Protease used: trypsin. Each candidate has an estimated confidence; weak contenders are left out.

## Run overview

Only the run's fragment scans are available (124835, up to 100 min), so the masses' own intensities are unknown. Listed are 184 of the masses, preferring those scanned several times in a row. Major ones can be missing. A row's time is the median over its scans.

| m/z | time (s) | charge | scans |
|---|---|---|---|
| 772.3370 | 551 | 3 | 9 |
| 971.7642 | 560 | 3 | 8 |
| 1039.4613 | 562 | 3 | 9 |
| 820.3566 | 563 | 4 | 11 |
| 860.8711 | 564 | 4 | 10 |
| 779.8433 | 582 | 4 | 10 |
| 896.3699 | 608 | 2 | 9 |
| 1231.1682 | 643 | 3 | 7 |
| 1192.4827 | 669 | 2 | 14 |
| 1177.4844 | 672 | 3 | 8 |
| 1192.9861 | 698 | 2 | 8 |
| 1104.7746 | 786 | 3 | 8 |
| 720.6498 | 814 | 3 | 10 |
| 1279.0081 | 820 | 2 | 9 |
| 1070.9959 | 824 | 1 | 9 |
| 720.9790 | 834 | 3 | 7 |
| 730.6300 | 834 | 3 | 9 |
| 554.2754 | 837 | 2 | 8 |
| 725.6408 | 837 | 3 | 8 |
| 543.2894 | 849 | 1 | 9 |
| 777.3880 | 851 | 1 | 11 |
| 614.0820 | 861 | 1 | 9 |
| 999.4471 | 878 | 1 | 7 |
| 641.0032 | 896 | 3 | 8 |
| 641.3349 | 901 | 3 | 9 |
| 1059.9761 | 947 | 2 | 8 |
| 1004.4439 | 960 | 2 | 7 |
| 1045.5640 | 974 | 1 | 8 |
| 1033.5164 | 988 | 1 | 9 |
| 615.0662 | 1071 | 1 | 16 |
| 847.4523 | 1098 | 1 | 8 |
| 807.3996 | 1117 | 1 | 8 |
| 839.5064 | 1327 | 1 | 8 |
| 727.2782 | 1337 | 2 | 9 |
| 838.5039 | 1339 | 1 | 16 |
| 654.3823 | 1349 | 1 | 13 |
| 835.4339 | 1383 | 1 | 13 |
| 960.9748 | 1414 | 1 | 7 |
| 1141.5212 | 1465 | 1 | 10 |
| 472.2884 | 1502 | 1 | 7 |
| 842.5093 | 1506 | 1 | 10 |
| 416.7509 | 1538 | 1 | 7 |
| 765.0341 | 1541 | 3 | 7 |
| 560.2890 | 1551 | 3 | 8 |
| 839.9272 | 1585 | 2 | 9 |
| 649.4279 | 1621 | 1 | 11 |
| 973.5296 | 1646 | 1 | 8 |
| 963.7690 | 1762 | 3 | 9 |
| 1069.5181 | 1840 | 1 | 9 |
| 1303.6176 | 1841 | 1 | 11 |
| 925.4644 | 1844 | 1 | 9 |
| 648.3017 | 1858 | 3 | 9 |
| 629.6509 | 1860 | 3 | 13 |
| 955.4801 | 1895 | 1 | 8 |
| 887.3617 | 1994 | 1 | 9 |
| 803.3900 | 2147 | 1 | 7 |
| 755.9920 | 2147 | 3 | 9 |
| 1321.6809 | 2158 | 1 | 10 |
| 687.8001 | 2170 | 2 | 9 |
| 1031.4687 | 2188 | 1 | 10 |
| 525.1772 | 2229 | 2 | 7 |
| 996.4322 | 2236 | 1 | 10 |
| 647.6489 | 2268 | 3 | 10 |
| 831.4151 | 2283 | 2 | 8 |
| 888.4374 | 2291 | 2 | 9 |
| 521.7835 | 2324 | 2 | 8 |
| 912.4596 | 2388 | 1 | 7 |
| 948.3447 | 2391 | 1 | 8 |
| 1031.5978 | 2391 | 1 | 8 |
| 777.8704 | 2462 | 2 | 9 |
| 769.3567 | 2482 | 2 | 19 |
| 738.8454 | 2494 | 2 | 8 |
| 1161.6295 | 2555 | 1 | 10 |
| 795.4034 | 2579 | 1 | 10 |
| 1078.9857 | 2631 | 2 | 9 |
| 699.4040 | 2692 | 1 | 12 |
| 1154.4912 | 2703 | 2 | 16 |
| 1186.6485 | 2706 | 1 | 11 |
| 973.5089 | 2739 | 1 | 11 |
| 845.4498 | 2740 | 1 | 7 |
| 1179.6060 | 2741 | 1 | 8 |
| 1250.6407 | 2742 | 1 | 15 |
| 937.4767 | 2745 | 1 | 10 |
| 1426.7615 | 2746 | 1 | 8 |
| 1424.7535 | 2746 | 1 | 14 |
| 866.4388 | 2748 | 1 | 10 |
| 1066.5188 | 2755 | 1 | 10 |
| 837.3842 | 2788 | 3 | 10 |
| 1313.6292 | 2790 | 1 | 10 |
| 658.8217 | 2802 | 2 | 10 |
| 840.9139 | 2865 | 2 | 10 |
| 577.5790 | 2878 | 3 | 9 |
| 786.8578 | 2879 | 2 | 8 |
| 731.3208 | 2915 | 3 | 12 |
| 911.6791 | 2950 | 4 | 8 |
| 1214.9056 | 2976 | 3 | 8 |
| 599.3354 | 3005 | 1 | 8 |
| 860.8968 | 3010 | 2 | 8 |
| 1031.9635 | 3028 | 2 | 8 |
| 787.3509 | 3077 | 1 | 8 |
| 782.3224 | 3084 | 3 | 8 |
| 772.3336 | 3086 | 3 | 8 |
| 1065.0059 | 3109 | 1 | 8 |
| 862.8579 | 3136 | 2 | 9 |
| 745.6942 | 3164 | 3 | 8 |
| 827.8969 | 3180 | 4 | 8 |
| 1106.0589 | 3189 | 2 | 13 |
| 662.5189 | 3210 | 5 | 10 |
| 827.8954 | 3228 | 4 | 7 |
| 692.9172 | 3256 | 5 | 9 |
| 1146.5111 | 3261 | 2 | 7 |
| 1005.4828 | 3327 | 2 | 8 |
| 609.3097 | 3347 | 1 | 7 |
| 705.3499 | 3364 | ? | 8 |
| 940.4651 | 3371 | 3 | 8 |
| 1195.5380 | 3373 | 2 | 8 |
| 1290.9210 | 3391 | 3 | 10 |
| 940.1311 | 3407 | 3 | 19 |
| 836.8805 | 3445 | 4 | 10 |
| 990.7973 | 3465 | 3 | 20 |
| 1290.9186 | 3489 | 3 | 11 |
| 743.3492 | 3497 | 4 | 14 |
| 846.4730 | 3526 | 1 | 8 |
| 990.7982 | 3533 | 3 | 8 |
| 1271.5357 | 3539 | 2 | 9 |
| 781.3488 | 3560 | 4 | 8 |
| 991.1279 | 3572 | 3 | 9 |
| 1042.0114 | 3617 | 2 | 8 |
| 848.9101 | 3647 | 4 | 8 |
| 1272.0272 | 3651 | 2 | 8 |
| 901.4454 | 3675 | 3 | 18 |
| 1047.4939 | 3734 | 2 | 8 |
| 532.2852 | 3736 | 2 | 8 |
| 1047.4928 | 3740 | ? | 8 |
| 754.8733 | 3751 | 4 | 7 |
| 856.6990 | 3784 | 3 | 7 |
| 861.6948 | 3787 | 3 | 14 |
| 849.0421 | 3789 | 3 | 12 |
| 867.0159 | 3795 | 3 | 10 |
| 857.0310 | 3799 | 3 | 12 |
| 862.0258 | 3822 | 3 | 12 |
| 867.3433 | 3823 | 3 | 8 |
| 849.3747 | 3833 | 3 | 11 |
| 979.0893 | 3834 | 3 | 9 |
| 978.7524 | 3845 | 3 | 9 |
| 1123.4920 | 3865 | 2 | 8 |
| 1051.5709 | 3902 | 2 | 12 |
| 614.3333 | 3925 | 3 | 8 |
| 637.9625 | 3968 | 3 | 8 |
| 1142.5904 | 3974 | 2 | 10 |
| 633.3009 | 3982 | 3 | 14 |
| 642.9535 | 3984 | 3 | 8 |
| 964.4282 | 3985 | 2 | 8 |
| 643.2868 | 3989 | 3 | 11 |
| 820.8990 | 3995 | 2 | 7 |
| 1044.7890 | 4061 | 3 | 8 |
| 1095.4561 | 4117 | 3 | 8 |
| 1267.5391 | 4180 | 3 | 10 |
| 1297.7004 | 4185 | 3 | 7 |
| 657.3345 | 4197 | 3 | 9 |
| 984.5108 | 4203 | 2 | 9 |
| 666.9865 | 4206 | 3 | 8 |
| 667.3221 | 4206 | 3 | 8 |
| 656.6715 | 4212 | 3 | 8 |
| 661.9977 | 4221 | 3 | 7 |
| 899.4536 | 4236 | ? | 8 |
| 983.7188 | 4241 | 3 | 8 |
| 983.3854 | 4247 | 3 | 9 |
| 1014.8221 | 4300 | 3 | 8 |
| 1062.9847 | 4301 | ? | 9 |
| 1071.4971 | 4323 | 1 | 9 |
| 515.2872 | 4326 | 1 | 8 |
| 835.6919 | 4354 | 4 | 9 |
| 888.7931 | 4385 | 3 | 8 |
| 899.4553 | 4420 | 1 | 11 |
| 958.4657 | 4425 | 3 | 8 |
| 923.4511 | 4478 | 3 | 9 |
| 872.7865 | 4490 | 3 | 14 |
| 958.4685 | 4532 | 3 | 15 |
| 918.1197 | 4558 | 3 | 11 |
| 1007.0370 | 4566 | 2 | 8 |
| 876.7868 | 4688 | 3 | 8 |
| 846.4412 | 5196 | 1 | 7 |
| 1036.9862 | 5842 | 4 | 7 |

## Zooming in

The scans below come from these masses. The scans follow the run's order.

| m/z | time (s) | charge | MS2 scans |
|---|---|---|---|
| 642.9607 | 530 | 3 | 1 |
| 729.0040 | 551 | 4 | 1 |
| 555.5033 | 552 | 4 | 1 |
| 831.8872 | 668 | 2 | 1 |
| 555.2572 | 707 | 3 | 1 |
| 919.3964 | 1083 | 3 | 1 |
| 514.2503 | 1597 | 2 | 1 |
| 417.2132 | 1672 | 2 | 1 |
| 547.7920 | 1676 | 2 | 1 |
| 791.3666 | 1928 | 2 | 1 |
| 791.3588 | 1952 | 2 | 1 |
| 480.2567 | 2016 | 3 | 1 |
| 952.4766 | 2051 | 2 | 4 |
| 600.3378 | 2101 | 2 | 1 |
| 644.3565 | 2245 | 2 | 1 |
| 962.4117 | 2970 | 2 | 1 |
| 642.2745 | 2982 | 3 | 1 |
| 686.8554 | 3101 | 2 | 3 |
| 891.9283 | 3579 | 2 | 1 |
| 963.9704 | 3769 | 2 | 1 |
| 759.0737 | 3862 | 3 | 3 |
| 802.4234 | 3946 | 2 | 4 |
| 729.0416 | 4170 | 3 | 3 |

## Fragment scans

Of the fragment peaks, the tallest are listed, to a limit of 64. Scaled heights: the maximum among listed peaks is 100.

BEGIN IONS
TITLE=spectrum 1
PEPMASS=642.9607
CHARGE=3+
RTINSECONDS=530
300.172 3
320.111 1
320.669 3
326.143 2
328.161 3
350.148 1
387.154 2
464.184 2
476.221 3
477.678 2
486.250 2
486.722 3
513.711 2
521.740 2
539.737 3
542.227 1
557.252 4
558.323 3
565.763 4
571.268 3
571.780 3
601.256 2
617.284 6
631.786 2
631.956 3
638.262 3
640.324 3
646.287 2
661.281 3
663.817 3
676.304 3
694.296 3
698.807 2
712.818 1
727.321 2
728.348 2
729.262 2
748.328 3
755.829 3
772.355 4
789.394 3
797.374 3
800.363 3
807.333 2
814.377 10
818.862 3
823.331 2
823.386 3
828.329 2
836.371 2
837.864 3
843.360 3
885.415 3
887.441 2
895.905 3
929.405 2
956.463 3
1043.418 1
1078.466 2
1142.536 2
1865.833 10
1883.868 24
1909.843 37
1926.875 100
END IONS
Fragment assignments:
640.324 → y5
320.669 → y5 2+
814.377 → y7
885.415 → y8
956.463 → y9
1142.536 → y11
542.227 → b5
521.740 → b10 2+
557.252 → b11 2+
712.818 → b14 2+
797.374 → y7-NH3
728.348 → y14-NH3 2+
836.371 → y16-NH3 2+
350.148 → b3-H2O
1926.875 → precursor
Proposed sequence: HTESSSRGQ(+0.98)AASSHEQAR (medium) / HTESSSR(+0.98)GQAASSHEQAR (very low)
The peaks do not settle the modification site.

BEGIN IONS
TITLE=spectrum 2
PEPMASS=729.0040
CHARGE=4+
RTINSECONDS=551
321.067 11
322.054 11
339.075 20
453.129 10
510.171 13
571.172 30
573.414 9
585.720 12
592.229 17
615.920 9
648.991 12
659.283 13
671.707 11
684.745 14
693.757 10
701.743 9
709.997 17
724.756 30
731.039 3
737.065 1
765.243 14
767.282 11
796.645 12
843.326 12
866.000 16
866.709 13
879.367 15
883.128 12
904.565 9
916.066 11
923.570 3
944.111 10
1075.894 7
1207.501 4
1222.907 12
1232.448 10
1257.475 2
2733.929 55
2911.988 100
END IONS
Fragment assignments:
339.075 → y2
453.129 → y4
571.172 → y10 2+
671.707 → y13 2+
585.720 → b9 2+
1257.475 → b10
693.757 → b11 2+
2733.929 → b25
321.067 → y2-H2O
684.745 → b11-H2O 2+
2911.988 → precursor
Proposed sequence: RHQSPDC(+57.02)C(+57.02)ESEPSGGSGC(+57.02)C(+57.02)HSSGGC(+57.02)C(+57.02) at M+1 (fairly high)

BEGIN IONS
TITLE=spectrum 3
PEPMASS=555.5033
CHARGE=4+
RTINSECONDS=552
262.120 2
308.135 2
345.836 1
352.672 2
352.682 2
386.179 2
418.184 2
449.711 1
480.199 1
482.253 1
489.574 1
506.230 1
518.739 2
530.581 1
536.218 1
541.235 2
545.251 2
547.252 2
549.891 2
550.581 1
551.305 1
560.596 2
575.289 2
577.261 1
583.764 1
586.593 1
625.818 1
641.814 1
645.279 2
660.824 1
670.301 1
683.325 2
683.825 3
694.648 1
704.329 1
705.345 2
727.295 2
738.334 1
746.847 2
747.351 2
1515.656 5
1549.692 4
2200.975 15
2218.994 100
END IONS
Fragment assignments:
704.329 → y8
352.672 → y8 2+
449.711 → y10 2+
746.847 → y15 2+
1549.692 → y16
694.648 → y21 3+
541.235 → b5
727.295 → b7
536.218 → b10 2+
1515.656 → b14
738.334 → y15-NH3 2+
308.135 → b3-H2O
262.120 → b5-H2O 2+
583.764 → b11-H2O 2+
747.351 → y15 2+ iso1
Proposed sequence: HSTSQEGQDTIHGHPGSSSGGR (fairly high)

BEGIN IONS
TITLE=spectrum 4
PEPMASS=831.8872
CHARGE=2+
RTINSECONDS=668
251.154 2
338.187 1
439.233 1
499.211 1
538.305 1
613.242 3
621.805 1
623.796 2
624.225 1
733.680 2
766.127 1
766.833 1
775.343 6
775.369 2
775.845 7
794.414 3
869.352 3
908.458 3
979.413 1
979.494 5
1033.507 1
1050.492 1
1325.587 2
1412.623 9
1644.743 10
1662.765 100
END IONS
Fragment assignments:
439.233 → y3
538.305 → y4
794.414 → y6
908.458 → y7
979.494 → y8
1412.623 → y12
775.343 → y13 2+
251.154 → b2
338.187 → b3
613.242 → b5
869.352 → b8
499.211 → b9 2+
1325.587 → b12
1033.507 → y9-NH3
766.833 → y13-NH3 2+
979.413 → b9-H2O
1662.765 → precursor
775.845 → y13 2+ iso1
Proposed sequence: IHSDC(+57.02)AANQQVTYR (high)

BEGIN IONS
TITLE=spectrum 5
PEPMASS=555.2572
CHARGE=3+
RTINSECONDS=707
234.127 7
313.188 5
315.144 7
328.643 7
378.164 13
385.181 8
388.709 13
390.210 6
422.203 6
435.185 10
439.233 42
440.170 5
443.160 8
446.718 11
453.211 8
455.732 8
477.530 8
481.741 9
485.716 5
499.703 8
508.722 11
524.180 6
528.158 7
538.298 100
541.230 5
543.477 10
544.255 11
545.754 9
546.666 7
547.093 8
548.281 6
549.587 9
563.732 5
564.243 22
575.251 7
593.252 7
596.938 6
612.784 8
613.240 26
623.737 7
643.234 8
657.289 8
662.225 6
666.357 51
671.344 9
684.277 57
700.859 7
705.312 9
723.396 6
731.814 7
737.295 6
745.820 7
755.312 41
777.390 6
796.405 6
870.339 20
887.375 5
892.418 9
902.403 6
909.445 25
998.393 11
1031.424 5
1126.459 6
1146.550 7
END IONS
Against scan 4, the neutral mass is about 0.99 Da heavier. Shared peaks include scan 4's b5, y3 and y4. Shifted by that mass, divided by the ion's charge: scan 4's b8 to 870.339, b9 2+ to 499.703, y7 to 909.445.
Fragment assignments:
439.233 → y3
538.298 → y4
666.357 → y5
909.445 → y7
453.211 → b4
613.240 → b5
684.277 → b6
755.312 → b7
378.164 → b7 2+
870.339 → b8
998.393 → b9
499.703 → b9 2+
1126.459 → b10
563.732 → b10 2+
422.203 → y3-NH3
777.390 → y6-NH3
388.709 → y6-H2O 2+
892.418 → y7-NH3
446.718 → y7-NH3 2+
481.741 → y8-H2O 2+
737.295 → b7-H2O
Proposed sequence: IHSDC(+57.02)AAN(+0.98)QQVTYR (fairly high) / IHSDC(+57.02)AANQ(+0.98)QVTYR (very low)
The peaks do not settle the modification site.

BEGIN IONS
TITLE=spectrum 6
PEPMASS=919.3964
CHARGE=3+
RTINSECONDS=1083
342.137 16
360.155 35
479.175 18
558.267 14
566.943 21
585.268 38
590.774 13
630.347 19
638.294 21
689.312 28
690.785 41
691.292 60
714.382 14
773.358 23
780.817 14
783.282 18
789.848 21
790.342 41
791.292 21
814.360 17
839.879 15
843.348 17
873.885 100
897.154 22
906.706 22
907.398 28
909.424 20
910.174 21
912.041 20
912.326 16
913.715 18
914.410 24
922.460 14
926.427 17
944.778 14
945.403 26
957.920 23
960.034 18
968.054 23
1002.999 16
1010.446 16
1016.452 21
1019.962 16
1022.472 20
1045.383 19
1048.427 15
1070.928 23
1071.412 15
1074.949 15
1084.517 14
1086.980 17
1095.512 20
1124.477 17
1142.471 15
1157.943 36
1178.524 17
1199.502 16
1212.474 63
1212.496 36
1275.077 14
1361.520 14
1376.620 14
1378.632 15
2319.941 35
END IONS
Fragment assignments:
783.282 → y7
479.175 → y9 2+
1212.474 → y12
690.785 → y14 2+
789.848 → y16 2+
873.885 → y18 2+
957.920 → y20 2+
360.155 → b4
585.268 → b7
1010.446 → b11
1178.524 → b13
1376.620 → b15
780.817 → y16-H2O 2+
342.137 → b4-H2O
913.715 → precursor-NH3 3+
691.292 → y14 2+ iso1
Proposed sequence: GSSQGPAPC(+57.02)PAPAPTPAPASSSSC(+57.02)C(+57.02)GSGR (fairly high)

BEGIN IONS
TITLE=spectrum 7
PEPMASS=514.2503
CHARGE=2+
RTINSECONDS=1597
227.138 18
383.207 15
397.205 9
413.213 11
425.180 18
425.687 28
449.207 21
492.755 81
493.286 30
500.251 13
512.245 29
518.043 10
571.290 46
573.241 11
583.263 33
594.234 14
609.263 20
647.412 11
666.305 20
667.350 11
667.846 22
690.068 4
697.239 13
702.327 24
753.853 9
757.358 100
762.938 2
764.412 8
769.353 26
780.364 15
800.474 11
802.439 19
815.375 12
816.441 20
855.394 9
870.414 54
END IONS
Fragment assignments: nothing assigned
Proposed sequence: no peptide assigned

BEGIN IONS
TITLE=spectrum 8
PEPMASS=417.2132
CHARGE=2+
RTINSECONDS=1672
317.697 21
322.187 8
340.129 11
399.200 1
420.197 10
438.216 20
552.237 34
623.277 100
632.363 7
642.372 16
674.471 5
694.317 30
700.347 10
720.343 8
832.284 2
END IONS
Fragment assignments:
322.187 → y2
552.237 → y4
623.277 → y5
720.343 → y6
Proposed sequence: IPADDFR (high)

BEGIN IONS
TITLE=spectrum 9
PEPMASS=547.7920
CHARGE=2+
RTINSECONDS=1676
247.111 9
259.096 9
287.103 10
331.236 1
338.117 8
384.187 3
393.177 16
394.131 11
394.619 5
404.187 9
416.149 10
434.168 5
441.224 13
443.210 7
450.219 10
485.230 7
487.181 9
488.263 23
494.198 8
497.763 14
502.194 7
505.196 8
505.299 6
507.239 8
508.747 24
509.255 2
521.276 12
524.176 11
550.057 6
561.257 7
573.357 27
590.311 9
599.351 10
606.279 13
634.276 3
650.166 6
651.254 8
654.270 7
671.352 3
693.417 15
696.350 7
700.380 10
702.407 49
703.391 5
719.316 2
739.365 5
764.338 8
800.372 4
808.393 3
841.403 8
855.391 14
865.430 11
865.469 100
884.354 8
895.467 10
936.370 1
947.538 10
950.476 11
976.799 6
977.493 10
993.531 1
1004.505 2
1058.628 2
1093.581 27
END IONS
Fragment assignments:
331.236 → y3
573.357 → y5
702.407 → y6
865.469 → y7
993.531 → y8
393.177 → b3
651.254 → b5
764.338 → b6
488.263 → y8-H2O 2+
505.196 → b4-NH3
Proposed sequence: TQYEEIALK (high)

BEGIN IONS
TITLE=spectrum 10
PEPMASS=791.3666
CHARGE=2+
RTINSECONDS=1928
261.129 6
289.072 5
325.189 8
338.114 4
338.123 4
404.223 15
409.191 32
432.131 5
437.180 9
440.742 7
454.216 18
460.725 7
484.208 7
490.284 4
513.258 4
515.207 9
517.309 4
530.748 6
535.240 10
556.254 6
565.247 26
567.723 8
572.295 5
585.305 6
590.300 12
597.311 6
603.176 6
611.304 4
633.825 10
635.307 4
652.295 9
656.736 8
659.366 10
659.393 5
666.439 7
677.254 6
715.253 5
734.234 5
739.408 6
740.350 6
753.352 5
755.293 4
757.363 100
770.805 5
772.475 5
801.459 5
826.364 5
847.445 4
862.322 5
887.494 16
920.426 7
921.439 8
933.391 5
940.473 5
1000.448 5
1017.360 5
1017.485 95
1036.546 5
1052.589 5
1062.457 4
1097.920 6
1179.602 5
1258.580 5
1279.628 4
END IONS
Fragment assignments:
757.363 → y6
920.426 → y7
460.725 → y7 2+
1017.485 → y8
454.216 → b4
565.247 → b5
740.350 → y6-NH3
1000.448 → y8-NH3
556.254 → y9-NH3 2+
Proposed sequence: C(+57.02)PPVQ(-17.03)PYPPC(+57.02)QQK (low)

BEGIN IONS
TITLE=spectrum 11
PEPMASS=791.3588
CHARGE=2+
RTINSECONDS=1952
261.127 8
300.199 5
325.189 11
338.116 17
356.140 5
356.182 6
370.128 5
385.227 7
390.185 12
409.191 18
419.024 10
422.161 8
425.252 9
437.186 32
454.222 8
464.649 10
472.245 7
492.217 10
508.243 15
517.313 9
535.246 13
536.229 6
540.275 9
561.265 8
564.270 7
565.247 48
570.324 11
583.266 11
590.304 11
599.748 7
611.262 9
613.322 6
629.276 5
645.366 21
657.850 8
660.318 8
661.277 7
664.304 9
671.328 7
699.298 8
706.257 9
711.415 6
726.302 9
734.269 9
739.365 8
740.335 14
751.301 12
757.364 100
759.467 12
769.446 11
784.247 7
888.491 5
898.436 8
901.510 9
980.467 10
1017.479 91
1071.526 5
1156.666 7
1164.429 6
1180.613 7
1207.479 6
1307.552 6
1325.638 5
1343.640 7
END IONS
Fragment assignments:
660.318 → y5
757.364 → y6
1017.479 → y8
671.328 → y11 2+
338.116 → b3
437.186 → b4
565.247 → b5
1307.552 → b11
740.335 → y6-NH3
409.191 → a4
325.189 → internal PVQ
611.262 → internal PPC(+57.02)QQ
Proposed sequence: C(+39.99)PPVQPYPPC(+57.02)QQK (medium)

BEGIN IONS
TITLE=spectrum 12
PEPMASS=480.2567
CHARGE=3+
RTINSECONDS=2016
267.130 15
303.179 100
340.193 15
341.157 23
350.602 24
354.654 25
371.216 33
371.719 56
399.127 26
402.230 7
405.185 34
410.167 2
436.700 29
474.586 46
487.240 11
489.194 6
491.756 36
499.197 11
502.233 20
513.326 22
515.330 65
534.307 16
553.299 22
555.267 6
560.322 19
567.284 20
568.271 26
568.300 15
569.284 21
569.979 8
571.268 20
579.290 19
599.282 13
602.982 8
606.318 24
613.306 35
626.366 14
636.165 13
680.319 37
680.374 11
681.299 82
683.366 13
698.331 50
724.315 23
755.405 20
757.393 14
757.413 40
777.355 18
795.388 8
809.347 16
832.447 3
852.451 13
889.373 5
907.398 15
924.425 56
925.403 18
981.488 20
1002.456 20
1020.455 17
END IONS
Fragment assignments:
303.179 → y3
515.330 → y5
371.216 → y7 2+
606.318 → y11 2+
569.284 → b5
698.331 → b6
795.388 → b7
924.425 → b8
626.366 → y6-H2O
852.451 → y8-H2O
405.185 → b4-NH3
680.319 → b6-H2O
681.299 → b6-NH3
341.157 → b6-NH3 2+
777.355 → b7-H2O
907.398 → b8-NH3
474.586 → precursor-NH3 3+
Proposed sequence: QVGHFEPELVAGR (high)

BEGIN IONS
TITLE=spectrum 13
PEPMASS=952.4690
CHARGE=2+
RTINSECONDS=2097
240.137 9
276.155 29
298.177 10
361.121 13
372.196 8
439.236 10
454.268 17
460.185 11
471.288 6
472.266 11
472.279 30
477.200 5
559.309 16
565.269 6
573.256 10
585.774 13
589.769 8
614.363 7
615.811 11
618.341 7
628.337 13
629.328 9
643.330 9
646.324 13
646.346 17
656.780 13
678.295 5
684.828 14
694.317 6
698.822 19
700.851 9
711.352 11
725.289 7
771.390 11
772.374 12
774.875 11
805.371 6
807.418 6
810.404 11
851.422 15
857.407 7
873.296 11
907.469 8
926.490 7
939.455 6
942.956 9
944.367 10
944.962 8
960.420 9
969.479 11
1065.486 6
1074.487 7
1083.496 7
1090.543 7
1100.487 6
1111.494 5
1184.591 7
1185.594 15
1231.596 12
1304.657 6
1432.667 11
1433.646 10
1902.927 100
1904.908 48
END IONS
Fragment assignments:
276.155 → y2
472.279 → y4
559.309 → y5
646.346 → y6
960.420 → b8
573.256 → b10 2+
1432.667 → b13
454.268 → y4-H2O
628.337 → y6-H2O
926.490 → y9-H2O
805.371 → b7-H2O
298.177 → internal PVT
361.121 → internal AC(+57.02)E
460.185 → internal AC(+57.02)EV
Proposed sequence: VYAC(+57.02)EVTHQGLSSPVTK(+27.99) (very low)

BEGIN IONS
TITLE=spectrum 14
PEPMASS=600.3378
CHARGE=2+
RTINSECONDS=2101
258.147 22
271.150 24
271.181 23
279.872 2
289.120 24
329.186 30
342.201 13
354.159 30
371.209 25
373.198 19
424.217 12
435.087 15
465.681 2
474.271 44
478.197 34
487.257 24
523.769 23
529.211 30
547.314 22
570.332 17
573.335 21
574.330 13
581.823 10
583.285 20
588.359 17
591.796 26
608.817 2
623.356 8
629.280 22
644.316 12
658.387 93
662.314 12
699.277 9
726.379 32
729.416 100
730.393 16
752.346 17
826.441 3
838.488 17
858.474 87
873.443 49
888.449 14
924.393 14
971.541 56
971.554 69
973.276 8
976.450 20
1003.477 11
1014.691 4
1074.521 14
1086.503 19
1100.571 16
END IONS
Fragment assignments:
474.271 → y4
658.387 → y6
729.416 → y7
858.474 → y8
971.554 → y9
342.201 → b3
329.186 → y3-NH3
570.332 → y5-NH3
Proposed sequence: VELEAALQQAK (medium)

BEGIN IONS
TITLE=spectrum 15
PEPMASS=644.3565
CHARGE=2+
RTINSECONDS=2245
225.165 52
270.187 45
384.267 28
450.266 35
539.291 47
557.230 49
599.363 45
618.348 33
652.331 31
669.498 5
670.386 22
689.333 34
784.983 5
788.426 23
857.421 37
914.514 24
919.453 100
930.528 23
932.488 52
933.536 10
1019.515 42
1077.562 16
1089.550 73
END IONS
Fragment assignments:
689.333 → y7
788.426 → y8
919.453 → y9
1089.550 → y11
599.363 → b6
670.386 → b7
Proposed sequence: VVAVMVAEGDAVK (fairly high)

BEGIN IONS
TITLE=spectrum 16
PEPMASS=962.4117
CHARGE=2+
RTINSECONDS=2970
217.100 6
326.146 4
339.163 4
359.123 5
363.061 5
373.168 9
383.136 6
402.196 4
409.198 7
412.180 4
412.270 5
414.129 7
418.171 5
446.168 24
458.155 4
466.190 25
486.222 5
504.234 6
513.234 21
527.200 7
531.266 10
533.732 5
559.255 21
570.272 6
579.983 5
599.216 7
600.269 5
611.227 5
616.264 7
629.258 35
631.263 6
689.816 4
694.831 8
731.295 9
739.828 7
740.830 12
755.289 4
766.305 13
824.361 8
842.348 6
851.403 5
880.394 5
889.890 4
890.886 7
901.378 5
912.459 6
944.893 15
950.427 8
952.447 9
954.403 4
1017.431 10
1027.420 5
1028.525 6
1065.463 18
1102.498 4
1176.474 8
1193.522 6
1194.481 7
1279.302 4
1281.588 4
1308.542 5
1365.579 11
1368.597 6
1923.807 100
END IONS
Fragment assignments:
466.190 → y3
629.258 → y4
766.305 → y5
950.427 → y7
1065.463 → y8
1193.522 → y9
1308.542 → y10
1365.579 → y11
739.828 → y12 2+
446.168 → b4
559.255 → b5
616.264 → b6
731.295 → b7
1176.474 → y9-NH3
824.361 → y13-NH3 2+
842.348 → b8-NH3
1027.420 → b10-H2O
418.171 → a4
1923.807 → precursor
Proposed sequence: GSDWLGDQDAIHYMC(+57.02)R (high)

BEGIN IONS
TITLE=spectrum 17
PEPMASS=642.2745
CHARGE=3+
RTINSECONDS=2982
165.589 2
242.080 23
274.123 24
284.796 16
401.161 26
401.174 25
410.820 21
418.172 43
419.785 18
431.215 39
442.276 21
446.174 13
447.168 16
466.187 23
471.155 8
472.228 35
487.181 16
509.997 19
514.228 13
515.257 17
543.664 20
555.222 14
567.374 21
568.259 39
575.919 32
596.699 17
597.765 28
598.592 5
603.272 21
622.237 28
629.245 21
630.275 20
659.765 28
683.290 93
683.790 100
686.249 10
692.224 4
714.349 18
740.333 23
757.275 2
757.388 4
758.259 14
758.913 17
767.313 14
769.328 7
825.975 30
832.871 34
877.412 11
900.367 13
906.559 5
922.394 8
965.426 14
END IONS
Fragment assignments: nothing assigned
Proposed sequence: none found

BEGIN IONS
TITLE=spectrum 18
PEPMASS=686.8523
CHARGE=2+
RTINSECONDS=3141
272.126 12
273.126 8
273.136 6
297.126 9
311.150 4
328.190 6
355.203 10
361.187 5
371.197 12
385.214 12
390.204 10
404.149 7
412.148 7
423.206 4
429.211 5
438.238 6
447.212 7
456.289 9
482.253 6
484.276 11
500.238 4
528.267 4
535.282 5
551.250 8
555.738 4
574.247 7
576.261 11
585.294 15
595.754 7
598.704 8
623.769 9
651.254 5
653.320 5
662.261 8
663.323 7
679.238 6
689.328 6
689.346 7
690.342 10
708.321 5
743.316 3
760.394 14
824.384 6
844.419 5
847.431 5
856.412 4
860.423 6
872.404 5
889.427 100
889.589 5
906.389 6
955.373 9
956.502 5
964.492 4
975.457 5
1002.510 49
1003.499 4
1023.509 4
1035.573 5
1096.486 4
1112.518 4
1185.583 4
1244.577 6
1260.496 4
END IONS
Fragment assignments:
390.204 → y4
447.212 → y5
576.261 → y6
689.346 → y7
760.394 → y8
889.427 → y9
1002.510 → y10
272.126 → b3
371.197 → b4
484.276 → b5
429.211 → y5-H2O
872.404 → y9-NH3
Proposed sequence: VGDVLEAIEGGADK (high)

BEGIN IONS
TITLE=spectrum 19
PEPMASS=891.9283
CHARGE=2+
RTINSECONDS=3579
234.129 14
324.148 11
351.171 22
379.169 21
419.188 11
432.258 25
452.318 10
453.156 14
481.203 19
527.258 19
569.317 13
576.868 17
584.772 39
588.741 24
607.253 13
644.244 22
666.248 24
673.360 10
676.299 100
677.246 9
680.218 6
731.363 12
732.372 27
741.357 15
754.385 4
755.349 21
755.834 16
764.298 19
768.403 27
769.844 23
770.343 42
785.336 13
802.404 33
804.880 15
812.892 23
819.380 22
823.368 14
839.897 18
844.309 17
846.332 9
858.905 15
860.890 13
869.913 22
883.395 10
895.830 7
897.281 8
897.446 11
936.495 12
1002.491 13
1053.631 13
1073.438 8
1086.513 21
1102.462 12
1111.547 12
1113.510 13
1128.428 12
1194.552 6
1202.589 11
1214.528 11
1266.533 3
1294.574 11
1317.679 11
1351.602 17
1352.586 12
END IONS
Fragment assignments: nothing assigned
Proposed sequence: not identified

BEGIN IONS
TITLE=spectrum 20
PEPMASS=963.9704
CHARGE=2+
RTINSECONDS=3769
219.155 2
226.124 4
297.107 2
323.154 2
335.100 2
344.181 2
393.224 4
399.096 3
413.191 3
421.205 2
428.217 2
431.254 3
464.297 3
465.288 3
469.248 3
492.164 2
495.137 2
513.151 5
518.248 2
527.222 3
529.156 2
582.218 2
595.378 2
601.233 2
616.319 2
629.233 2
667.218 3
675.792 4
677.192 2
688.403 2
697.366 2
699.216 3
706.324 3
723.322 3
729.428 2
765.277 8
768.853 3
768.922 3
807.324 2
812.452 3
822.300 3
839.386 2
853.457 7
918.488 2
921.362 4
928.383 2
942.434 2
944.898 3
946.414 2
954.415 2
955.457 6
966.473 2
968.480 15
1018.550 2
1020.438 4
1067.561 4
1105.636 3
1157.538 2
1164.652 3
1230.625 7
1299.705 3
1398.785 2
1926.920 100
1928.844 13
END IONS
Fragment assignments:
1105.636 → y10
1299.705 → y12
1398.785 → y13
529.156 → b4
765.277 → b6
822.300 → b7
921.362 → b8
1020.438 → b9
675.792 → b12 2+
723.322 → b13-H2O 2+
955.457 → precursor-NH3 2+
1926.920 → precursor
Proposed sequence: C(+57.02)C(+57.02)PQ(-17.03)VHGVVNDTIAFVK (low)

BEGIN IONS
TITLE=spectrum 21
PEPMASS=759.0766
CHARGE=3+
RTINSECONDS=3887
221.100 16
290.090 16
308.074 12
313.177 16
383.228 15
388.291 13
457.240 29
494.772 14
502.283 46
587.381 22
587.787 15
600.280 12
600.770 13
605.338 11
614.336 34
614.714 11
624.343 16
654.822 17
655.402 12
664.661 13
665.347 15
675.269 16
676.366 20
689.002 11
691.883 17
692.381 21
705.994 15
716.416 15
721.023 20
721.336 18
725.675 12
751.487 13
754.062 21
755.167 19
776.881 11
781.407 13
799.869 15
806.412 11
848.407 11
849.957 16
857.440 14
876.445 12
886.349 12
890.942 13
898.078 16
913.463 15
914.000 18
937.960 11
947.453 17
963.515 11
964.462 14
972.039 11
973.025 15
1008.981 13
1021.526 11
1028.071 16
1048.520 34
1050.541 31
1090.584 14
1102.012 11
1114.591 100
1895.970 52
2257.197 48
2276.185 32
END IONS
Fragment assignments:
587.381 → y5
716.416 → y6
876.445 → y7
1048.520 → y9
849.957 → y15 2+
914.000 → y16 2+
1028.071 → y18 2+
676.366 → b6
1114.591 → b10
614.336 → b11 2+
605.338 → b11-H2O 2+
691.883 → b13-NH3 2+
457.240 → internal NQIT
692.381 → b13-NH3 2+ iso1
Proposed sequence: GYLDKVPVNQITAC(+57.02)EDVILK (fairly high)

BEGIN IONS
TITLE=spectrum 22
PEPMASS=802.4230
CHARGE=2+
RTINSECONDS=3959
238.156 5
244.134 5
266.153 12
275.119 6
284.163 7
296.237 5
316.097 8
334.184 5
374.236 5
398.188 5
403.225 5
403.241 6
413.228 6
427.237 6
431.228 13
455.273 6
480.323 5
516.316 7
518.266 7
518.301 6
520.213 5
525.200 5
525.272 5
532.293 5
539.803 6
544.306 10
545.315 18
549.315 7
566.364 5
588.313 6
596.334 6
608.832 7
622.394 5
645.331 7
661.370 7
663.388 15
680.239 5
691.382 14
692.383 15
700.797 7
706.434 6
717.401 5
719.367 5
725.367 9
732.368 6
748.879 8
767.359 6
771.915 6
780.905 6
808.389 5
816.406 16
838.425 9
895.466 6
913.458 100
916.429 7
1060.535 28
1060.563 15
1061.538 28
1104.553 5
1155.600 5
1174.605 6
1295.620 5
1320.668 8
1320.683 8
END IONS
Fragment assignments:
719.367 → y6
816.406 → y7
913.458 → y8
1060.535 → y9
1320.683 → y11
284.163 → b3
431.228 → b4
544.306 → b5
691.382 → b6
895.466 → y8-H2O
1155.600 → y10-H2O
266.153 → b3-H2O
516.316 → a5
663.388 → a6
1061.538 → y9 iso1
Proposed sequence: PSVFIFPPSDEQLK (fairly high)

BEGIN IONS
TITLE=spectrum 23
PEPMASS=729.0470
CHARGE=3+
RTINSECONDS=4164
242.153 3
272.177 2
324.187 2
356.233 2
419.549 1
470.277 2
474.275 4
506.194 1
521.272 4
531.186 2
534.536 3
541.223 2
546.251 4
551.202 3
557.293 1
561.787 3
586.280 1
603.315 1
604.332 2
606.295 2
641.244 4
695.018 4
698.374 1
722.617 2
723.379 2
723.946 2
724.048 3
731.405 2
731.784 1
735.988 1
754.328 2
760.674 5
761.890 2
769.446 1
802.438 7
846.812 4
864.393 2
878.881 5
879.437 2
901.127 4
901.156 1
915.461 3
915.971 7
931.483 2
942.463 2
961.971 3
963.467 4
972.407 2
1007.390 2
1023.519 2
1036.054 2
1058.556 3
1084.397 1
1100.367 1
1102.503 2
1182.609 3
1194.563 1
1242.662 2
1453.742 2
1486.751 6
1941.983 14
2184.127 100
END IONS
Fragment assignments: nothing assigned
Proposed sequence: no reliable match
Several fragments fit a peptide of similar m/z: NKLNDLEDALQQAKEDLAR/3 at m/z 728.71, with y6 731.405, y7 802.438, y9 1058.556, y13 1486.751, y17 1941.983

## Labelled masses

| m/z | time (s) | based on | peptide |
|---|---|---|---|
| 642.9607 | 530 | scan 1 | HTESSSRGQ(+0.98)AASSHEQAR (site uncertain) |
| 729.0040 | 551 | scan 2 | RHQSPDC(+57.02)C(+57.02)ESEPSGGSGC(+57.02)C(+57.02)HSSGGC(+57.02)C(+57.02) at M+1 |
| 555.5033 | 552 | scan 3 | HSTSQEGQDTIHGHPGSSSGGR |
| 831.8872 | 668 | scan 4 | IHSDC(+57.02)AANQQVTYR |
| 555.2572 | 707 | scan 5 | IHSDC(+57.02)AAN(+0.98)QQVTYR (site uncertain) |
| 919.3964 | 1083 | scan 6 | GSSQGPAPC(+57.02)PAPAPTPAPASSSSC(+57.02)C(+57.02)GSGR |
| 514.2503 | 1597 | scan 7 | no label |
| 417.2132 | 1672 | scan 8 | IPADDFR |
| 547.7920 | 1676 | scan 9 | TQYEEIALK |
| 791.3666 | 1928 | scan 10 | C(+57.02)PPVQ(-17.03)PYPPC(+57.02)QQK (only a guess) |
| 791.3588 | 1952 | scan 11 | C(+39.99)PPVQPYPPC(+57.02)QQK (uncertain) |
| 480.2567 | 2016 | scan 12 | QVGHFEPELVAGR |
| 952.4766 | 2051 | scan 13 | VYAC(+57.02)EVTHQGLSSPVTK(+27.99) (only a guess) |
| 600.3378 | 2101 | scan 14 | VELEAALQQAK (uncertain) |
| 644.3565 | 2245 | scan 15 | VVAVMVAEGDAVK |
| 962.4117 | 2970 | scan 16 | GSDWLGDQDAIHYMC(+57.02)R |
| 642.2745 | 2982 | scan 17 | no label |
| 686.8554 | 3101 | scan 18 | VGDVLEAIEGGADK |
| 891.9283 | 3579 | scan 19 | no label |
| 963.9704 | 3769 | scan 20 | C(+57.02)C(+57.02)PQ(-17.03)VHGVVNDTIAFVK (only a guess) |
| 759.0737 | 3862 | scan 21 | GYLDKVPVNQITAC(+57.02)EDVILK |
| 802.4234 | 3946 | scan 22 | PSVFIFPPSDEQLK |
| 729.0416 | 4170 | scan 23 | no label |